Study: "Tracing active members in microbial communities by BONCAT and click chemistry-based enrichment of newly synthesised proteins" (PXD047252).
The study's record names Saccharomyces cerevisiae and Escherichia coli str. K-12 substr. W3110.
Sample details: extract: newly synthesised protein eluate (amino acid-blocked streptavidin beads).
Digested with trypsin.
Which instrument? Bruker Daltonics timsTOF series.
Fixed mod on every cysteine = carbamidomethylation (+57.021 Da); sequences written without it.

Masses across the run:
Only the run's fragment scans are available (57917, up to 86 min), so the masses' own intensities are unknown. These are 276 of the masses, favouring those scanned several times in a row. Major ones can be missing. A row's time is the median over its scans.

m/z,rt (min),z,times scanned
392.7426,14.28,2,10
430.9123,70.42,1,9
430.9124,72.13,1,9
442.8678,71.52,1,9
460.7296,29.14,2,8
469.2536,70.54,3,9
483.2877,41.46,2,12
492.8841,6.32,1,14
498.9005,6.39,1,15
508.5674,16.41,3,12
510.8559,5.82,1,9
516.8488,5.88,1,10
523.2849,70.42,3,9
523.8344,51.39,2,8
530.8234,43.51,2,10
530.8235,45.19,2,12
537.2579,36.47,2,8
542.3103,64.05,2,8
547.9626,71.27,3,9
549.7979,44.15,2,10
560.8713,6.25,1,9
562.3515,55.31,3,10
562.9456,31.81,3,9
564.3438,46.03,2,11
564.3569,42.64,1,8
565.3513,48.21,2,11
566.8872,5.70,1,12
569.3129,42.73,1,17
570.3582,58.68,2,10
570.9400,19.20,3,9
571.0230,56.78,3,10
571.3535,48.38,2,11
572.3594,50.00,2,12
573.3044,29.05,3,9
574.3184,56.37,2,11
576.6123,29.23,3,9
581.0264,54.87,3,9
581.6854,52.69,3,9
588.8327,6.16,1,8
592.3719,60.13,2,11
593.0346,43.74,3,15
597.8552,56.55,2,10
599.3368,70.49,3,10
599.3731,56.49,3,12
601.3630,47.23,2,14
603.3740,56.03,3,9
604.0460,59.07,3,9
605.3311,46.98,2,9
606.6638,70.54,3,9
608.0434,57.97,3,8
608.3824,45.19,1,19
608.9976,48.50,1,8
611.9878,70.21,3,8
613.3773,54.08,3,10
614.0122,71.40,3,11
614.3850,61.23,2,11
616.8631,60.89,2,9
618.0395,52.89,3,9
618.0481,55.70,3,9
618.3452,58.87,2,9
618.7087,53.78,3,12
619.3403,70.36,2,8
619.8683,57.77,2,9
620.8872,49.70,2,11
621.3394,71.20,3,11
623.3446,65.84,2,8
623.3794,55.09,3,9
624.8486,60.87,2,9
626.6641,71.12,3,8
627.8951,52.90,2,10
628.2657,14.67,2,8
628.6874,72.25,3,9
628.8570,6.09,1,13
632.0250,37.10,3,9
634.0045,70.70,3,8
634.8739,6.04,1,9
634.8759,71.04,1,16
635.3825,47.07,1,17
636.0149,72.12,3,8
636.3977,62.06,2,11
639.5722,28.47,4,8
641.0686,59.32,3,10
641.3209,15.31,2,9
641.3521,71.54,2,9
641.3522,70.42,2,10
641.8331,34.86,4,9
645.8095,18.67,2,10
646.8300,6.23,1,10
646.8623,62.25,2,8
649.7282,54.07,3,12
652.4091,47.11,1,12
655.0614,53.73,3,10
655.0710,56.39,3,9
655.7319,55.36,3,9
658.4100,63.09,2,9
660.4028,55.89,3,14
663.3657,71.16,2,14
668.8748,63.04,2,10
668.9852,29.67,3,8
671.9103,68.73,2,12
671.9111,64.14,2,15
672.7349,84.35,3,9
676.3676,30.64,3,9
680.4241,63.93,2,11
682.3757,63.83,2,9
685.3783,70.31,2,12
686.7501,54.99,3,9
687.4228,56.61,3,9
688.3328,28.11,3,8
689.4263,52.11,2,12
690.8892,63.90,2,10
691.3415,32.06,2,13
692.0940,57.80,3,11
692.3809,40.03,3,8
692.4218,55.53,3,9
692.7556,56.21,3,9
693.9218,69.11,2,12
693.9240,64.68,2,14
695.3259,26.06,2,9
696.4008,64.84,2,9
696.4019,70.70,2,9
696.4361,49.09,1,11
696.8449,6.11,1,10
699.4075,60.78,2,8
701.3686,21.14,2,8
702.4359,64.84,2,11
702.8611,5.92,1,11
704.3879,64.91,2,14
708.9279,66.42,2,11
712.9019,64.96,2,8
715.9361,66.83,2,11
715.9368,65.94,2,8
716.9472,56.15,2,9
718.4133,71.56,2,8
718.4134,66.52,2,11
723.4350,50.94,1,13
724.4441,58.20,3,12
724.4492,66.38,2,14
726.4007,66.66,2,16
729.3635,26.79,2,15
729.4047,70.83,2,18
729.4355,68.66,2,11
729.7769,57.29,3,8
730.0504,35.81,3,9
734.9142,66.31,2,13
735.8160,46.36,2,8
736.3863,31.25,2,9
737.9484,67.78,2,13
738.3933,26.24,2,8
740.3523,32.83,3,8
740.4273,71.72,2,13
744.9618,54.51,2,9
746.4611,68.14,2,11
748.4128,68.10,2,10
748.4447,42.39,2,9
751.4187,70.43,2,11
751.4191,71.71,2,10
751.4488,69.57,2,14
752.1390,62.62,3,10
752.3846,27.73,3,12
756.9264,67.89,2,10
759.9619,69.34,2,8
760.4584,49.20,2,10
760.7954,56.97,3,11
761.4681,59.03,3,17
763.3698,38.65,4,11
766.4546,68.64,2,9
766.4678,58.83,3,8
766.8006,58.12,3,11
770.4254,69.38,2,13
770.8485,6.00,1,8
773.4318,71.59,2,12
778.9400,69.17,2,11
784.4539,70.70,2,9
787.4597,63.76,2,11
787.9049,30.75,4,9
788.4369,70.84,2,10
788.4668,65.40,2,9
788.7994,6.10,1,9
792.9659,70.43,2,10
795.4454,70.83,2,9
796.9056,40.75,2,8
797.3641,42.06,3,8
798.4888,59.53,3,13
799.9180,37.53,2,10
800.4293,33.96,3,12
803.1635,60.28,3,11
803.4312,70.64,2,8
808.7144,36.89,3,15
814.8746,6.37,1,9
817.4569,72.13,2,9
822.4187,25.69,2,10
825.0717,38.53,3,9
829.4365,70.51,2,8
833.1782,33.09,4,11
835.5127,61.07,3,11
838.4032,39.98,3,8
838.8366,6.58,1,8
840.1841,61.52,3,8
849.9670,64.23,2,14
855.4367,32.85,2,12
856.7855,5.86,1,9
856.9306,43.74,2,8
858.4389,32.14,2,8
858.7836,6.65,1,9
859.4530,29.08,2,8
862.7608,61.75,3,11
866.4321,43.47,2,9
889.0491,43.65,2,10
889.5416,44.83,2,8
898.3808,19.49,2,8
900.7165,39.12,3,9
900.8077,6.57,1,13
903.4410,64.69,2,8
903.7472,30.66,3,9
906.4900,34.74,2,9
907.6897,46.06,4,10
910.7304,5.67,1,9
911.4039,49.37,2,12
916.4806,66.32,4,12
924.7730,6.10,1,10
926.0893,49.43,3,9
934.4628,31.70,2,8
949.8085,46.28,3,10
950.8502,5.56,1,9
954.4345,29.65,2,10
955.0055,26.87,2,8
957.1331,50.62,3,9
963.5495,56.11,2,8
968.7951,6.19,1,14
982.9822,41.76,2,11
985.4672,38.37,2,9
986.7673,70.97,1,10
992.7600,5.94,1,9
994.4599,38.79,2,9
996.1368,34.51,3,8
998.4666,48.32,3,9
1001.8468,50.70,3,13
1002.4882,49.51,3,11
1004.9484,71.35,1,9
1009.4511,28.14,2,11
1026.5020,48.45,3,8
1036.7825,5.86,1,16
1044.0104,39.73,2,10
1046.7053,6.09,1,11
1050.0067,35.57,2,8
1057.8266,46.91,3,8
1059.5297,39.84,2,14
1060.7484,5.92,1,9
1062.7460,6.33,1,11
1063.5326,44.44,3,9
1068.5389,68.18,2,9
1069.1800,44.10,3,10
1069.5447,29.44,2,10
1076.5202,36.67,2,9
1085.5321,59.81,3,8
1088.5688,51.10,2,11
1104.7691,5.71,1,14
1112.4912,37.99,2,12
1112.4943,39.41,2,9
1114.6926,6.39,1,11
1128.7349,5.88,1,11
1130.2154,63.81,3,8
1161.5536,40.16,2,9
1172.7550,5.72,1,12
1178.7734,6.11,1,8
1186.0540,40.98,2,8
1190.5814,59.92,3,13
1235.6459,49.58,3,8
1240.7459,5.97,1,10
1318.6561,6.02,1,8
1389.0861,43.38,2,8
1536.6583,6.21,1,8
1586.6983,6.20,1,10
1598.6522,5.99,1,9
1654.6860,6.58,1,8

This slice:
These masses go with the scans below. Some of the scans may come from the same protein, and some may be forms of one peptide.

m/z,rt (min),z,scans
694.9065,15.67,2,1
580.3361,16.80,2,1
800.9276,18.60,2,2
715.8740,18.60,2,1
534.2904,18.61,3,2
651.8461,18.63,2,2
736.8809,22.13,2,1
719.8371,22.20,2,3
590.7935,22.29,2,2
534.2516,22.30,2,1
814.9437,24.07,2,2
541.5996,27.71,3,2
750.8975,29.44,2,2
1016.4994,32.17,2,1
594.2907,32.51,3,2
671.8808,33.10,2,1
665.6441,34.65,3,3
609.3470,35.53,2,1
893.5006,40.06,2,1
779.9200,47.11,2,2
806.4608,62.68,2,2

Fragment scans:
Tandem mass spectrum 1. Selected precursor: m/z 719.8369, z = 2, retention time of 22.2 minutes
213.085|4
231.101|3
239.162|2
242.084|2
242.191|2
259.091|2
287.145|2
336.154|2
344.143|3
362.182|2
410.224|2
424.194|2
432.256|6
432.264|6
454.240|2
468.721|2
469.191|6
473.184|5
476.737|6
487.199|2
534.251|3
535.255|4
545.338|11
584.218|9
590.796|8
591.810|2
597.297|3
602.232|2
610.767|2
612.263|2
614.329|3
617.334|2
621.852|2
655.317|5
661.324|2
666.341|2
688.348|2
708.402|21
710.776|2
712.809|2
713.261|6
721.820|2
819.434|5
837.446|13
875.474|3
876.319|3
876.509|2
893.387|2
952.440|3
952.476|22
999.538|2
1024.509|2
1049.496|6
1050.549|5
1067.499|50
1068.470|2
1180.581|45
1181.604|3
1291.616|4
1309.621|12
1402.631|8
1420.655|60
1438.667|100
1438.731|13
Explained peaks:
432.256,y3
545.338,y4
708.402,y5
837.446,y6
952.476,y7
476.737,y7++
1067.499,y8
534.251,y8++
1180.581,y9
590.796,y9++
1309.621,y10
655.317,y10++
259.091,b2
487.199,b4
602.232,b5
819.434,y6-H2O
410.224,y6-H2O++
1049.496,y8-H2O
1291.616,y10-H2O
469.191,b4-H2O
584.218,b5-H2O
713.261,b6-H2O
876.319,b7-H2O
231.101,a2
1438.667,precursor
344.143,internal-LDD
473.184,internal-ELDD
Best match: EELDDEYLKER
Probability: 99%

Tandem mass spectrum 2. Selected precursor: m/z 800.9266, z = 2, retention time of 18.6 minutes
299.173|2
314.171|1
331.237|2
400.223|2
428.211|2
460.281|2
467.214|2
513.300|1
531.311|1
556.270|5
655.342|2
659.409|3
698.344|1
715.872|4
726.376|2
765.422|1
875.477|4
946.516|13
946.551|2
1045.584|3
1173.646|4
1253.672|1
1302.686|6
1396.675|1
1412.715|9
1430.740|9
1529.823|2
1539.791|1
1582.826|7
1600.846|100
Explained peaks:
331.237,y3
460.281,y4
531.311,y5
659.409,y6
875.477,y8
946.516,y9
1045.584,y10
1173.646,y11
1302.686,y12
1430.740,y13
715.872,y13++
1529.823,y14
765.422,y14++
299.173,b3
428.211,b4
556.270,b5
655.342,b6
726.376,b7
513.300,y5-H2O
1412.715,y13-H2O
1600.846,precursor
314.171,internal-AEL
Best match: AVQEQVASEKAELAK
Probability: 99%

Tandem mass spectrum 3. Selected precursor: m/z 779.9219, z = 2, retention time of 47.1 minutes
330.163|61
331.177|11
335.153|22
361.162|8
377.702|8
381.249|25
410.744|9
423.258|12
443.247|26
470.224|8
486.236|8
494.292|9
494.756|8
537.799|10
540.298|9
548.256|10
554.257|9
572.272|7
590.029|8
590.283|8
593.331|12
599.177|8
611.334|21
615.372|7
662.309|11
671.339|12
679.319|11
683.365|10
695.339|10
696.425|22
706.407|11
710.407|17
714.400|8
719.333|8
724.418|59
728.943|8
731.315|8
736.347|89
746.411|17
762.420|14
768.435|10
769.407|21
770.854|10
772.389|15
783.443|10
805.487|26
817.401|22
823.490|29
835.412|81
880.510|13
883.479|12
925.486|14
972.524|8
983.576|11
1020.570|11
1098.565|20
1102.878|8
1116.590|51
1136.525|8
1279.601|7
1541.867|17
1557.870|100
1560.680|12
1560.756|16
Explained peaks:
335.153,y3
679.319,y7
736.347,y8
835.412,y9
1116.590,y12
330.163,b3
443.247,b4
540.298,b5
611.334,b6
724.418,b7
823.490,b8
880.510,b9
817.401,y9-H2O
1098.565,y12-H2O
593.331,b6-H2O
706.407,b7-H2O
805.487,b8-H2O
1020.570,b11-H2O
696.425,a7
381.249,internal-PAIV
Best match: SLELPAIVGTGSVTSQ
Probability: 99%

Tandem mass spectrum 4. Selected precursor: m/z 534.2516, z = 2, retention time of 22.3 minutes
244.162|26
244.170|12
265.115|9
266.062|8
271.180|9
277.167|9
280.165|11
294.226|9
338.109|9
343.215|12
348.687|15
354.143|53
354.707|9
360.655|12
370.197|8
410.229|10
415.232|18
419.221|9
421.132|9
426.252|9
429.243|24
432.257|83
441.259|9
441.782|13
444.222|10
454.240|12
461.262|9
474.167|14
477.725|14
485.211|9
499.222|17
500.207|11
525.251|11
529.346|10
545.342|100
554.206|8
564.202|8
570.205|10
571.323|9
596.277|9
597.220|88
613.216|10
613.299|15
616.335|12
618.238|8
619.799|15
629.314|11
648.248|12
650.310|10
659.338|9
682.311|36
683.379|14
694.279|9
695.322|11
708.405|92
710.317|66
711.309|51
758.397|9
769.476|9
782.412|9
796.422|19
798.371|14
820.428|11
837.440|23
Compared with scan 1, the neutral mass is about 371.17 Da lighter. Recurring here: scan 1's y3, y4, y5 and y6.
Explained peaks:
432.257,y3
545.342,y4
708.405,y5
354.707,y5++
837.440,y6
419.221,y6++
415.232,y3-NH3
820.428,y6-NH3
410.229,y6-H2O++
618.238,b5-H2O
525.251,precursor-H2O++
Best match: DDEYLKER
Probability: 95%

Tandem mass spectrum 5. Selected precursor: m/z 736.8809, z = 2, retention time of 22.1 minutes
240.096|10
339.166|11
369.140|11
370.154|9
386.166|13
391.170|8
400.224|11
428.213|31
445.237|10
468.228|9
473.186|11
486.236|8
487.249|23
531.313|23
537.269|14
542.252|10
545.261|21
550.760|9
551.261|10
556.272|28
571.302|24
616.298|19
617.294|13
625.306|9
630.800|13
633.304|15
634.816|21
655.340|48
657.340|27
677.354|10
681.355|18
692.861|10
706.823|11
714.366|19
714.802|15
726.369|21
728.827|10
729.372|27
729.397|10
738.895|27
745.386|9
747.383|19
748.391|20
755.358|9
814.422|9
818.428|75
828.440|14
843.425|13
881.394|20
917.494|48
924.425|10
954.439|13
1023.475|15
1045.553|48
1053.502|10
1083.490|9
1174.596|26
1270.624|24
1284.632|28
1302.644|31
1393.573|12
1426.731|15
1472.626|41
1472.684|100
Compared with scan 2, the neutral mass is about 128.09 Da lighter. Shared peaks include scan 2's b4, b5, b6 and b7. Moved by the same mass: scan 2's y6 to 531.313 (y5 here), y8 to 747.383 (y7 here), y9 to 818.428 (y8 here), y10 to 917.494 (y9 here), y11 to 1045.553 (y10 here).
Explained peaks:
531.313,y5
747.383,y7
818.428,y8
917.494,y9
1045.553,y10
1174.596,y11
1302.644,y12
428.213,b4
556.272,b5
655.340,b6
726.369,b7
571.302,b11++
1270.624,b12
729.372,y7-H2O
1284.632,y12-H2O
386.166,internal-QEQ
Best match: AVQEQVASEKAELA
Probability: 99%

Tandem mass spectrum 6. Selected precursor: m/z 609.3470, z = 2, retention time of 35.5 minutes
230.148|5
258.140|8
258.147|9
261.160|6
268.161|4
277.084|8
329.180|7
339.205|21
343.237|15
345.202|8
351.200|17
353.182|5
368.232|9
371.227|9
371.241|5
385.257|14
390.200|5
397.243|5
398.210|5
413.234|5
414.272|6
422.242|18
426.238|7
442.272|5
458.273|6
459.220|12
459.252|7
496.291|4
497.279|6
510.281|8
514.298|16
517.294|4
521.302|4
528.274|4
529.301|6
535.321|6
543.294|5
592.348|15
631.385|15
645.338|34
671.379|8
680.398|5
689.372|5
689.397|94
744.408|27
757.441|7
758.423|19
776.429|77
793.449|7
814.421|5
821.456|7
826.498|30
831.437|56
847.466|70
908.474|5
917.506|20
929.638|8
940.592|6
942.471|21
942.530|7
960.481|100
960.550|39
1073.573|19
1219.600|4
Explained peaks:
351.200,y3
422.242,y4
535.321,y5
592.348,y6
689.397,y7
345.202,y7++
776.429,y8
847.466,y9
960.550,y10
258.147,b3
371.227,b4
442.272,b5
529.301,b6
758.423,y8-H2O
942.530,y10-H2O
230.148,a3
414.272,a5
543.294,internal-PGIAFG
Best match: SGILASPGIAFGK
Probability: 99%

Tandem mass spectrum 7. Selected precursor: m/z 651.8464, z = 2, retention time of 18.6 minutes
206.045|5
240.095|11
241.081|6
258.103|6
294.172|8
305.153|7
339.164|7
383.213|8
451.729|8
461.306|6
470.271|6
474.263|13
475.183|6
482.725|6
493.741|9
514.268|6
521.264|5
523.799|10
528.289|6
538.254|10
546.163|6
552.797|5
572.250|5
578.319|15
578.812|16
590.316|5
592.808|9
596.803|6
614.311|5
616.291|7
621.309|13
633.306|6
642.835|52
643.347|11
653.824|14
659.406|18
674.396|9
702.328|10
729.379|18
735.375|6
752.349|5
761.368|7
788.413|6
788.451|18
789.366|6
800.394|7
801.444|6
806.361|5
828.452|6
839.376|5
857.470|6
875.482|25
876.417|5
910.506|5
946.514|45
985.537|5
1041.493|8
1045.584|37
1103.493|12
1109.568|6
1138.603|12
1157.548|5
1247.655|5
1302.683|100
Compared with scan 2, this peptide measures about 298.16 Da lighter. Recurring here: scan 2's y6, y8, y9 and y10.
Explained peaks:
659.406,y6
788.451,y7
875.482,y8
946.514,y9
1045.584,y10
857.470,y8-H2O
578.319,y11-H2O++
578.812,y11-NH3++
240.095,b2-H2O
241.081,b2-NH3
339.164,b3-H2O
642.835,precursor-H2O++
1302.683,precursor
Best match: EQVASEKAELAK
Probability: 90%

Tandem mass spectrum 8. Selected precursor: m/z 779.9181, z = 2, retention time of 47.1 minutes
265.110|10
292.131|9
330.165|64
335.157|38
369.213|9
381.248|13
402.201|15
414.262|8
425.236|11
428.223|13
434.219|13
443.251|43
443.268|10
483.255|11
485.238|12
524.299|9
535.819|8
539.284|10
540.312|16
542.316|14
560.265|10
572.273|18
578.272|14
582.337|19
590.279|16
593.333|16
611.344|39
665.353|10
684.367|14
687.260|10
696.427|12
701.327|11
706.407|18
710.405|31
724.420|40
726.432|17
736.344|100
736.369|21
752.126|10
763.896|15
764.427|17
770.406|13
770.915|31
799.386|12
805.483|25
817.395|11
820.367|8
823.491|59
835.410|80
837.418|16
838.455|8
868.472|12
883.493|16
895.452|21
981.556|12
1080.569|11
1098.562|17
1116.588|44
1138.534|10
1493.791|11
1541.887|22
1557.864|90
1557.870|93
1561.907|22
The same precursor as scan 3 and at about the same time. Recurring here: scan 3's b5, b6, b7, b8, y3, y8, y9 and y12.
Explained peaks:
335.157,y3
434.219,y4
578.272,y6
736.344,y8
835.410,y9
1116.588,y12
330.165,b3
443.251,b4
540.312,b5
611.344,b6
724.420,b7
823.491,b8
981.556,b10
560.265,y6-H2O
817.395,y9-H2O
1098.562,y12-H2O
425.236,b4-H2O
593.333,b6-H2O
706.407,b7-H2O
805.483,b8-H2O
696.427,a7
770.915,precursor-H2O++
381.248,internal-PAIV
Best match: SLELPAIVGTGSVTSQ
Probability: 99%

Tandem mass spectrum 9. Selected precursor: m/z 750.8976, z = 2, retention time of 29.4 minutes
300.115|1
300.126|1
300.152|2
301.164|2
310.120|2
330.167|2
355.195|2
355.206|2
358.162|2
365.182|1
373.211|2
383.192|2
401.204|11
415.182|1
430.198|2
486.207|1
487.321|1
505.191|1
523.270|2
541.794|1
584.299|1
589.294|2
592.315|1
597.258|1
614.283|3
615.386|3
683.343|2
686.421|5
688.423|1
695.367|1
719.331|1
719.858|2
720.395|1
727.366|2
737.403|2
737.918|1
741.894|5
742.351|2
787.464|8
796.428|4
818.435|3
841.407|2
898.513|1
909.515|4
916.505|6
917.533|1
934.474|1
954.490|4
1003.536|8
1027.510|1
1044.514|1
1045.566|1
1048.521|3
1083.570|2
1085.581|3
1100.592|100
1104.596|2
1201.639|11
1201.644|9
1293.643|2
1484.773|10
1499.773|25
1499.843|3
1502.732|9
Explained peaks:
487.321,y4
615.386,y5
686.421,y6
787.464,y7
916.505,y8
1003.536,y9
1100.592,y10
1201.644,y11
300.152,b3
401.204,b4
898.513,y8-H2O
1083.570,y10-NH3
541.794,y10-H2O++
592.315,y11-H2O++
383.192,b4-H2O
741.894,precursor-H2O++
330.167,internal-DLT
415.182,internal-TPSE
Best match: ADLTPSETAQLNLK
Probability: 99%

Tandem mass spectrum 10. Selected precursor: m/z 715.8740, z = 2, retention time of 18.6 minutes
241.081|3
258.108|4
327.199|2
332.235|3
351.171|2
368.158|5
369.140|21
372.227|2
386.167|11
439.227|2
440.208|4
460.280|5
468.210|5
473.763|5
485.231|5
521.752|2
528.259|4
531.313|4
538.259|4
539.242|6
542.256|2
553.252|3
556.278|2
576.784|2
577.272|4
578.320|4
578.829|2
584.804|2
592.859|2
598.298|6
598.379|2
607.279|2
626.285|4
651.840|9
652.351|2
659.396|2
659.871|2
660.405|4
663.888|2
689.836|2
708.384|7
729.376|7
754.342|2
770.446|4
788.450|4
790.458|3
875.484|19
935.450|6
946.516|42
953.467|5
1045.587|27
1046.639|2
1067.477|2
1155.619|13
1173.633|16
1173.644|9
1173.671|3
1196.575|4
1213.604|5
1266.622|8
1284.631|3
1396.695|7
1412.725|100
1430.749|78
Against scan 7, the neutral mass is about 128.06 Da heavier. Shared peaks include scan 7's y7, y8, y9 and y10.
Explained peaks:
460.280,y4
531.313,y5
788.450,y7
875.484,y8
946.516,y9
473.763,y9++
1045.587,y10
1173.644,y11
651.840,y12++
258.108,b2
386.167,b3
485.231,b4
556.278,b5
1213.604,b11
1284.631,b12
770.446,y7-H2O
578.320,y11-H2O++
241.081,b2-NH3
368.158,b3-H2O
369.140,b3-NH3
468.210,b4-NH3
538.259,b5-H2O
539.242,b5-NH3
626.285,b6-NH3
754.342,b7-H2O
953.467,b9-H2O
542.256,b10-NH3++
1196.575,b11-NH3
598.298,b11-H2O++
1266.622,b12-H2O
1430.749,precursor
Best match: QEQVASEKAELAK
Probability: 99%

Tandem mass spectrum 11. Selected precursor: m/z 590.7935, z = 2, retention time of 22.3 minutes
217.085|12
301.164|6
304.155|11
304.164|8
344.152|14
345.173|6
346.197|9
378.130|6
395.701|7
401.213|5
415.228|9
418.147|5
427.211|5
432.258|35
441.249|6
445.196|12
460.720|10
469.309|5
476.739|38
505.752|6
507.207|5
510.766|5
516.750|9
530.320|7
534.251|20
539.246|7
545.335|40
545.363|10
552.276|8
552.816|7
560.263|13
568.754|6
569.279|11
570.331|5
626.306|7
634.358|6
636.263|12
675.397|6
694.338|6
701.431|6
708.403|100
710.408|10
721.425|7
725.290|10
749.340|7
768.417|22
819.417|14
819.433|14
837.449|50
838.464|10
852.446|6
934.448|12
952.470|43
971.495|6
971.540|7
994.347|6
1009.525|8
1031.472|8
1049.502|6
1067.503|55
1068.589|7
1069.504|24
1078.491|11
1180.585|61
Relative to scan 4, the neutral mass is about 113.08 Da heavier. The peaks in common include scan 4's y3, y4, y5 and y6.
Explained peaks:
304.164,y2
432.258,y3
545.335,y4
708.403,y5
837.449,y6
952.470,y7
476.739,y7++
1067.503,y8
534.251,y8++
636.263,b5
749.340,b6
415.228,y3-NH3
346.197,y5-NH3++
819.433,y6-H2O
934.448,y7-H2O
1049.502,y8-H2O
1180.585,precursor
Best match: LDDEYLKER
Probability: 99%

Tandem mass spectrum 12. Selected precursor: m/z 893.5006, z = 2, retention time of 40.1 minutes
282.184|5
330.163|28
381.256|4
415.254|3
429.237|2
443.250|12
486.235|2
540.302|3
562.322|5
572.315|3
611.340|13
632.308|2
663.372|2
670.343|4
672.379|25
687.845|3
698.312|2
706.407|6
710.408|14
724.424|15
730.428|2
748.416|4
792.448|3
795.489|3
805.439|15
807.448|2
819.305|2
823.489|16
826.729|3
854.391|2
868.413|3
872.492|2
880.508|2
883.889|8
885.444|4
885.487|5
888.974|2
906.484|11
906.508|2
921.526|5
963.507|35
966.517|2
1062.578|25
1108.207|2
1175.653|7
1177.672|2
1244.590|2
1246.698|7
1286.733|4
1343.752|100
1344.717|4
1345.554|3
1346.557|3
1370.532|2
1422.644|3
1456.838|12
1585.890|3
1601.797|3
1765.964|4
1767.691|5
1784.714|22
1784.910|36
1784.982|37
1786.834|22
Relative to scan 3, this peptide measures about 227.16 Da heavier. The peaks in common include scan 3's b3, b4, b5, b6, b7, b8 and b9. Shifted by that mass: that scan's y3 to 562.322 (y5 here), y7 to 906.484 (y9 here), y8 to 963.507 (y10 here), y9 to 1062.578 (y11 here), y12 to 1343.752 (y14 here).
Explained peaks:
562.322,y5
748.416,y7
805.439,y8
906.484,y9
963.507,y10
1062.578,y11
1175.653,y12
1246.698,y13
1343.752,y14
672.379,y14++
1456.838,y15
1585.890,y16
330.163,b3
443.250,b4
540.302,b5
611.340,b6
724.424,b7
823.489,b8
880.508,b9
663.372,y14-H2O++
706.407,b7-H2O
415.254,a4
Best match: SLELPAIVGTGSVTSQVK
Probability: 99%

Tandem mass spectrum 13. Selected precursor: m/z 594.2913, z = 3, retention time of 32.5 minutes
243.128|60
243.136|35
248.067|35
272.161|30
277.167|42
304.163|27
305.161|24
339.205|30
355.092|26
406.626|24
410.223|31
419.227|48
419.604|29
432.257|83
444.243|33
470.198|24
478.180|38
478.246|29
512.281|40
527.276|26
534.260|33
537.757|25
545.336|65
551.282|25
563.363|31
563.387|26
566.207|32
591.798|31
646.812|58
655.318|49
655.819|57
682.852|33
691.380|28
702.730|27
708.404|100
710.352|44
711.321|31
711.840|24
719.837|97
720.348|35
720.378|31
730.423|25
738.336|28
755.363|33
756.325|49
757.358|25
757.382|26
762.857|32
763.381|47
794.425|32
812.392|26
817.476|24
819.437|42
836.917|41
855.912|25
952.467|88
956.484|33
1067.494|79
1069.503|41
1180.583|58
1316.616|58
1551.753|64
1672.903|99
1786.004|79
Compared with scan 1, the neutral mass is about 342.19 Da heavier. The peaks in common include that scan's y3, y4, y5, y7, y8, y8++, y9 and y10++.
Explained peaks:
304.163,y2
432.257,y3
545.336,y4
708.404,y5
419.227,y6++
952.467,y7
1067.494,y8
534.260,y8++
1180.583,y9
655.318,y10++
719.837,y11++
1551.753,y12
691.380,y5-NH3
819.437,y6-H2O
410.223,y6-H2O++
711.321,y11-NH3++
272.161,internal-SAL
655.819,y10++ 13C
Best match: ASALEELDDEYLKER
Probability: 99%

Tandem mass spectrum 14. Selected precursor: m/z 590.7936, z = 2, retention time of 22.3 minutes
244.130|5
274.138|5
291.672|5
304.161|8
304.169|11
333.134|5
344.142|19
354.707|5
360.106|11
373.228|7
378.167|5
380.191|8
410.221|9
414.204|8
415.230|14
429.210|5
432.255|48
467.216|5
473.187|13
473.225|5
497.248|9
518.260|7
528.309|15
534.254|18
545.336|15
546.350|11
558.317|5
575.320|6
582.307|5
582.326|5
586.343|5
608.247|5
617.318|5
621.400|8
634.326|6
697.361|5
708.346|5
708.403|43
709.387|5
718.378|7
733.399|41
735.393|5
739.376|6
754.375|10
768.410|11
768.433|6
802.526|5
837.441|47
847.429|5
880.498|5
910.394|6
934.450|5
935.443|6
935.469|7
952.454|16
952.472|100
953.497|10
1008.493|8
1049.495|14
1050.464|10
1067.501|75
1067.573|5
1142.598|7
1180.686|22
Same precursor as scan 11 and at about the same time. Recurring here: scan 11's y2, y3, y4, y5, y6, y7, y8 and y8++.
Explained peaks:
304.161,y2
432.255,y3
545.336,y4
708.403,y5
354.707,y5++
837.441,y6
952.472,y7
1067.501,y8
534.254,y8++
344.142,b3
473.187,b4
415.230,y3-NH3
528.309,y4-NH3
410.221,y6-H2O++
934.450,y7-H2O
935.443,y7-NH3
1049.495,y8-H2O
1050.464,y8-NH3
360.106,internal-DDE
Best match: LDDEYLKER
Probability: 99%

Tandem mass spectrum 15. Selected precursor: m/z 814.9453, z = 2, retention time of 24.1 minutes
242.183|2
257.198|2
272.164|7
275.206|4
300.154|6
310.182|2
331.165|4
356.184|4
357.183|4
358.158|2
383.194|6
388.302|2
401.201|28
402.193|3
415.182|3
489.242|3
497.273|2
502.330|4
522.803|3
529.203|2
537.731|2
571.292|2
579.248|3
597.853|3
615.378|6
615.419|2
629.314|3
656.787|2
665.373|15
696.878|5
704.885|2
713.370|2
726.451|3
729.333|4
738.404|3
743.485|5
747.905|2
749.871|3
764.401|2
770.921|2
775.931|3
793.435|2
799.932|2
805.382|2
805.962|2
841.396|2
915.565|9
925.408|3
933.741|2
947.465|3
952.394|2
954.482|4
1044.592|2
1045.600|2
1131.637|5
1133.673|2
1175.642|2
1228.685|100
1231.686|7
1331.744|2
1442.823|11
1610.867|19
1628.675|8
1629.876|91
Against scan 9, this peptide measures about 128.10 Da heavier. The peaks in common include scan 9's b3 and b4. Shifted by that mass: scan 9's y4 to 615.419 (y5 here), y5 to 743.485 (y6 here), y7 to 915.565 (y8 here), y8 to 1044.592 (y9 here), y9 to 1131.637 (y10 here).
Explained peaks:
275.206,y2
502.330,y4
615.419,y5
743.485,y6
915.565,y8
1044.592,y9
522.803,y9++
1131.637,y10
1228.685,y11
665.373,y12++
1442.823,y13
300.154,b3
401.201,b4
257.198,y2-H2O
726.451,y6-NH3
770.921,y14-NH3++
383.194,b4-H2O
272.164,a3
242.183,internal-LK
415.182,internal-TPSE
1045.600,y9 13C
Best match: ADLTPSETAQLNLKK
Probability: 99%

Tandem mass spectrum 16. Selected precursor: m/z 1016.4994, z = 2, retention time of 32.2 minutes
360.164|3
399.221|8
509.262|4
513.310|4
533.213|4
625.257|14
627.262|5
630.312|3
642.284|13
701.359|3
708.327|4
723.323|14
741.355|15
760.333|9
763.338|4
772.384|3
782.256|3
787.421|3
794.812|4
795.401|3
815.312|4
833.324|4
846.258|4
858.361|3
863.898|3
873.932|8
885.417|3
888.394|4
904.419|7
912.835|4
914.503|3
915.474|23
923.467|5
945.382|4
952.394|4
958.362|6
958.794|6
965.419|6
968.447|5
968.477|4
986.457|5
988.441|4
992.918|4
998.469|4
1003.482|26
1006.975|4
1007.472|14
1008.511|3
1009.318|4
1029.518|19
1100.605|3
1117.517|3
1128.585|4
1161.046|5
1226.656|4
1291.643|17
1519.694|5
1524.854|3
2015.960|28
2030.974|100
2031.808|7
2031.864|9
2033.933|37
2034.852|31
Explained peaks:
915.474,y8
1029.518,y9
1128.585,y10
1291.643,y11
873.932,y15++
923.467,y16++
642.284,b6
741.355,b7
904.419,b8
1003.482,b9
1117.517,b10
625.257,b6-NH3
986.457,b9-NH3
Best match: DAVNNQVYVNPTNEVIDK
Probability: 90%

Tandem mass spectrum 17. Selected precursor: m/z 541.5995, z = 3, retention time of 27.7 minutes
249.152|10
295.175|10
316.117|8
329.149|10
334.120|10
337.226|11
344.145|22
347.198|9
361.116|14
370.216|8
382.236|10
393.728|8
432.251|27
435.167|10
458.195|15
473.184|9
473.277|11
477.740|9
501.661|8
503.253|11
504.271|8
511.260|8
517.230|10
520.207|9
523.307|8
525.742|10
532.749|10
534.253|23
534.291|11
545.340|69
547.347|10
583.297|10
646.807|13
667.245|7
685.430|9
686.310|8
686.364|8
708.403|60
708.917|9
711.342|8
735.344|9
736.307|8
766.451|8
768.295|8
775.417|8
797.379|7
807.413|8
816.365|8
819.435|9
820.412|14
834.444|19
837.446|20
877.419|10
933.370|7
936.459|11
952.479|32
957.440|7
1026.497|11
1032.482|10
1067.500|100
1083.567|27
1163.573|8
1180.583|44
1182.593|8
Relative to scan 13, the neutral mass is about 158.08 Da lighter. Recurring here: scan 13's y3, y4, y5, y7, y8, y8++ and y9.
Explained peaks:
432.251,y3
545.340,y4
708.403,y5
837.446,y6
952.479,y7
1067.500,y8
534.253,y8++
1180.583,y9
819.435,y6-H2O
820.412,y6-NH3
525.742,y8-NH3++
646.807,y10-NH3++
344.145,internal-LDD
473.184,internal-ELDD
534.291,internal-EYLK
Best match: ALEELDDEYLKER
Probability: 99%

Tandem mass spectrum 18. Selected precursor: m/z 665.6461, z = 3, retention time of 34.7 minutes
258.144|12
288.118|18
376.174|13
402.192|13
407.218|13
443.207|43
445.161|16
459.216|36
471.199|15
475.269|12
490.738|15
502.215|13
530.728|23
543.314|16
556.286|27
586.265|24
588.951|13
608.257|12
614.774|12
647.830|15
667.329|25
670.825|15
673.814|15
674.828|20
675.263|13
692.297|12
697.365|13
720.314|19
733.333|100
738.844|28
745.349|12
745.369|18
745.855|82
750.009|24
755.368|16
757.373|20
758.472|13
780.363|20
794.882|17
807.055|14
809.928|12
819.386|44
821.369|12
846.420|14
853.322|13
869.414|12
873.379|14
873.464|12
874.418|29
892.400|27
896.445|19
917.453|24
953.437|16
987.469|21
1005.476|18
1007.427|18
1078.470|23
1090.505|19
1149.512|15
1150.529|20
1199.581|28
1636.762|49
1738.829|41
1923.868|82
Explained peaks:
586.265,y5
733.333,y6
846.420,y7
917.453,y8
745.349,y13++
1636.762,y14
869.414,y15++
1923.868,y17
692.297,b7
1078.470,b10
1149.512,b11
953.437,y17-H2O++
530.728,b10-H2O++
288.118,internal-GET
471.199,internal-FEGH
Best match: AGETFGEEKEAIFEGHIM
Probability: 99%

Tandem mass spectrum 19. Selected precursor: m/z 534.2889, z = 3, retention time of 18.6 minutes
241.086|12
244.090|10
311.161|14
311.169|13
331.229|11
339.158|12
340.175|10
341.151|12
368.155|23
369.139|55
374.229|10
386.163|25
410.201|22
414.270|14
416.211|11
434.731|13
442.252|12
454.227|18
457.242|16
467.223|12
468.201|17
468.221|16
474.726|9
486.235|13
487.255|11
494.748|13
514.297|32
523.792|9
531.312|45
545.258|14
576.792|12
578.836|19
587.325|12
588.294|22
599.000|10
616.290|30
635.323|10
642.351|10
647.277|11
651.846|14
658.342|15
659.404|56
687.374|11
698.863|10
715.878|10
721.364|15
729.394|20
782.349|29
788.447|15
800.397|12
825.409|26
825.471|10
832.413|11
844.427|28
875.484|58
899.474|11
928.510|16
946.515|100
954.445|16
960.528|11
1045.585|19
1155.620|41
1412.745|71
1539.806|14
Same neutral mass as scan 2, in a different charge state and at about the same time. Shared peaks include scan 2's y3, y5, y6, y8, y9, y10 and y13++.
Explained peaks:
331.229,y3
531.312,y5
659.404,y6
788.447,y7
875.484,y8
946.515,y9
1045.585,y10
587.325,y11++
651.846,y12++
715.878,y13++
928.510,y9-H2O
1155.620,y11-H2O
1412.745,y13-H2O
410.201,b4-H2O
368.155,internal-QEQ-H2O
386.163,internal-QEQ
416.211,internal-ASEK
Best match: AVQEQVASEKAELAK
Probability: 99%

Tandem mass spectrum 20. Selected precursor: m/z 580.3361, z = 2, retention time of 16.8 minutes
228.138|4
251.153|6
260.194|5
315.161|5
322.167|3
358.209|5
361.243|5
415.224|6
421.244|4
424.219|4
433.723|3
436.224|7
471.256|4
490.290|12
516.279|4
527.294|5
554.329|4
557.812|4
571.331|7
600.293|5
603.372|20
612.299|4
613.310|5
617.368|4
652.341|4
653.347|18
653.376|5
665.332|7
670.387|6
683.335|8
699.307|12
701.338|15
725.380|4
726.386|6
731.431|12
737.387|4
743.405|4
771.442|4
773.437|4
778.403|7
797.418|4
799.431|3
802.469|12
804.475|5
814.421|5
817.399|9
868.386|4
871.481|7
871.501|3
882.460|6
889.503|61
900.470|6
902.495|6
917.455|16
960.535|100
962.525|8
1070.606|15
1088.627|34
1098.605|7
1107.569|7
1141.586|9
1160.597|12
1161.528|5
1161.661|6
Explained peaks:
260.194,y2
361.243,y3
490.290,y4
603.372,y5
731.431,y6
802.469,y7
889.503,y8
960.535,y9
1088.627,y10
358.209,b4
670.387,b7
799.431,b8
900.470,b9
871.481,y8-H2O
1070.606,y10-H2O
882.460,b9-H2O
771.442,a8
571.331,precursor-H2O++
Best match: AKASAQLETIK
Probability: 99%

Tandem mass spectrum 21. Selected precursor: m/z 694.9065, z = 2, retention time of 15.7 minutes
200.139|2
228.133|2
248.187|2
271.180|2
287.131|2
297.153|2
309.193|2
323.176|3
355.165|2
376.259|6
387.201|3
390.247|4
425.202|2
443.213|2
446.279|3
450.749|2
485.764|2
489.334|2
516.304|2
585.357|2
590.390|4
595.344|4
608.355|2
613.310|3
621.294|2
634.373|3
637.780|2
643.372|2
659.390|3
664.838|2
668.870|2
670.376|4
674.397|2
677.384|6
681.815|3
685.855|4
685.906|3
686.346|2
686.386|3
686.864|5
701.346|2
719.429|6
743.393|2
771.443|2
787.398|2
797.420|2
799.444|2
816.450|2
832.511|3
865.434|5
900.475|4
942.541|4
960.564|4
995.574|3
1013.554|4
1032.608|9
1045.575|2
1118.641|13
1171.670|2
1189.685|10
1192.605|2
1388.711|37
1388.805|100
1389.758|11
Against scan 20, this peptide measures about 229.14 Da heavier. Recurring here: that scan's b7, b8 and b9. Shifted by that mass: scan 20's y2 to 489.334 (y4 here), y3 to 590.390 (y5 here), y4 to 719.429 (y6 here), y5 to 832.511 (y7 here), y6 to 960.564 (y8 here).
Explained peaks:
376.259,y3
489.334,y4
590.390,y5
719.429,y6
832.511,y7
960.564,y8
516.304,y9++
1118.641,y10
1189.685,y11
595.344,y11++
659.390,y12++
200.139,b2
271.180,b3
670.376,b7
799.444,b8
900.475,b9
450.749,b9++
1013.554,b10
1171.670,y11-H2O
685.906,precursor-H2O++
686.386,precursor-NH3++
1388.805,precursor
Best match: AKASAQLETIKTK
Probability: 99%

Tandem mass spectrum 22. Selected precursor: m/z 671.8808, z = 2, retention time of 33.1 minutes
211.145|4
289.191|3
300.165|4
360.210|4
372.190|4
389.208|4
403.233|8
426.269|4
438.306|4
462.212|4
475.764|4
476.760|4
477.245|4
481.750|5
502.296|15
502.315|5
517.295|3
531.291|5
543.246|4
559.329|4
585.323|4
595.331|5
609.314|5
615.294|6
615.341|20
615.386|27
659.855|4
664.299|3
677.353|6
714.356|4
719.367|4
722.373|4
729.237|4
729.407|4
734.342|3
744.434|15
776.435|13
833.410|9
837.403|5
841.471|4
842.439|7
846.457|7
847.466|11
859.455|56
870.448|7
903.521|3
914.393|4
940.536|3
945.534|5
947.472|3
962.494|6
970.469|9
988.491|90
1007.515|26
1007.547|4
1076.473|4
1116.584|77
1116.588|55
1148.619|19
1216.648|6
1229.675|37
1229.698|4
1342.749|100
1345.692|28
Explained peaks:
403.233,y3
502.296,y4
615.386,y5
744.434,y6
859.455,y7
988.491,y8
1116.588,y9
1229.675,y10
615.341,y10++
841.471,b7
940.536,b8
842.439,y7-NH3
970.469,y8-H2O
Best match: LLKEDEIVIDR
Probability: 99%

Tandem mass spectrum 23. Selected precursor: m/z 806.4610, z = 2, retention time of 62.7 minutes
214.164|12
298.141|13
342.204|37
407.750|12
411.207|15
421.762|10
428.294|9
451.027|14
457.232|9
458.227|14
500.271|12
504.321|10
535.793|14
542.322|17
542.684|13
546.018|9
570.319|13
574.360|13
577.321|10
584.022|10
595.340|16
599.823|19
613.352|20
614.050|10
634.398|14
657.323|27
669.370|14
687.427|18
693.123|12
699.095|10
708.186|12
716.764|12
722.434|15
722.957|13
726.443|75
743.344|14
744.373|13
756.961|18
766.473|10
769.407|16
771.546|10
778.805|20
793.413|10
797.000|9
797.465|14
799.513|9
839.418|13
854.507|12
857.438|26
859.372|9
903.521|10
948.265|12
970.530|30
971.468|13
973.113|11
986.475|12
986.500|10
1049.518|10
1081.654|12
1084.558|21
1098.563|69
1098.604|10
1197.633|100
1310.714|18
Explained peaks:
342.204,b3
542.322,b5
613.352,b6
726.443,b7
854.507,b8
1098.563,b10
1197.633,b11
1310.714,b12
595.340,b6-H2O
797.465,precursor-H2O++
457.232,internal-DEVI
Best match: IIDLSAIQDEVILVA
Probability: 99%

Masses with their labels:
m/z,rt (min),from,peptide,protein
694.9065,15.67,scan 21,AKASAQLETIKTK,ptsI
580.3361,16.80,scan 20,AKASAQLETIK,ptsI
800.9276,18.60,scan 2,AVQEQVASEKAELAK,ptsI
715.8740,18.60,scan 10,QEQVASEKAELAK,ptsI
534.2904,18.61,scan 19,AVQEQVASEKAELAK,ptsI
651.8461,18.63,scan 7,EQVASEKAELAK,ptsI
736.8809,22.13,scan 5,AVQEQVASEKAELA,ptsI
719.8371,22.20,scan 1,EELDDEYLKER,ptsI
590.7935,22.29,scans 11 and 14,LDDEYLKER,ptsI
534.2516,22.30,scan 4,DDEYLKER,ptsI
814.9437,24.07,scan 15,ADLTPSETAQLNLKK,ptsI
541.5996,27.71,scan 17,ALEELDDEYLKER,ptsI
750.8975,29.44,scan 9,ADLTPSETAQLNLK,ptsI
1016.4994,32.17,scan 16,DAVNNQVYVNPTNEVIDK,ptsI
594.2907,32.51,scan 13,ASALEELDDEYLKER,ptsI
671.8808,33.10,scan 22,LLKEDEIVIDR,ptsI
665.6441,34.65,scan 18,AGETFGEEKEAIFEGHIM,ptsI
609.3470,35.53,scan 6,SGILASPGIAFGK,ptsI
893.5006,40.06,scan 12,SLELPAIVGTGSVTSQVK,ptsI
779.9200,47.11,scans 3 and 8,SLELPAIVGTGSVTSQ,ptsI
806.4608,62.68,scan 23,IIDLSAIQDEVILVA,ptsI

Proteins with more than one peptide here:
- Scans 1, 2, 3, 4, 5, 6, 7, 8, 9, 10, 11, 12, 13, 14, 15, 16, 17, 18, 19, 20, 21, 22 and 23: 20 peptides of Phosphoenolpyruvate-protein phosphotransferase (ptsI, P08839). These scans cover residues 3-15, 18-28, 48-78, 112-126, 146-175, 196-213, 221-238 and 241-255 of its 575 residues.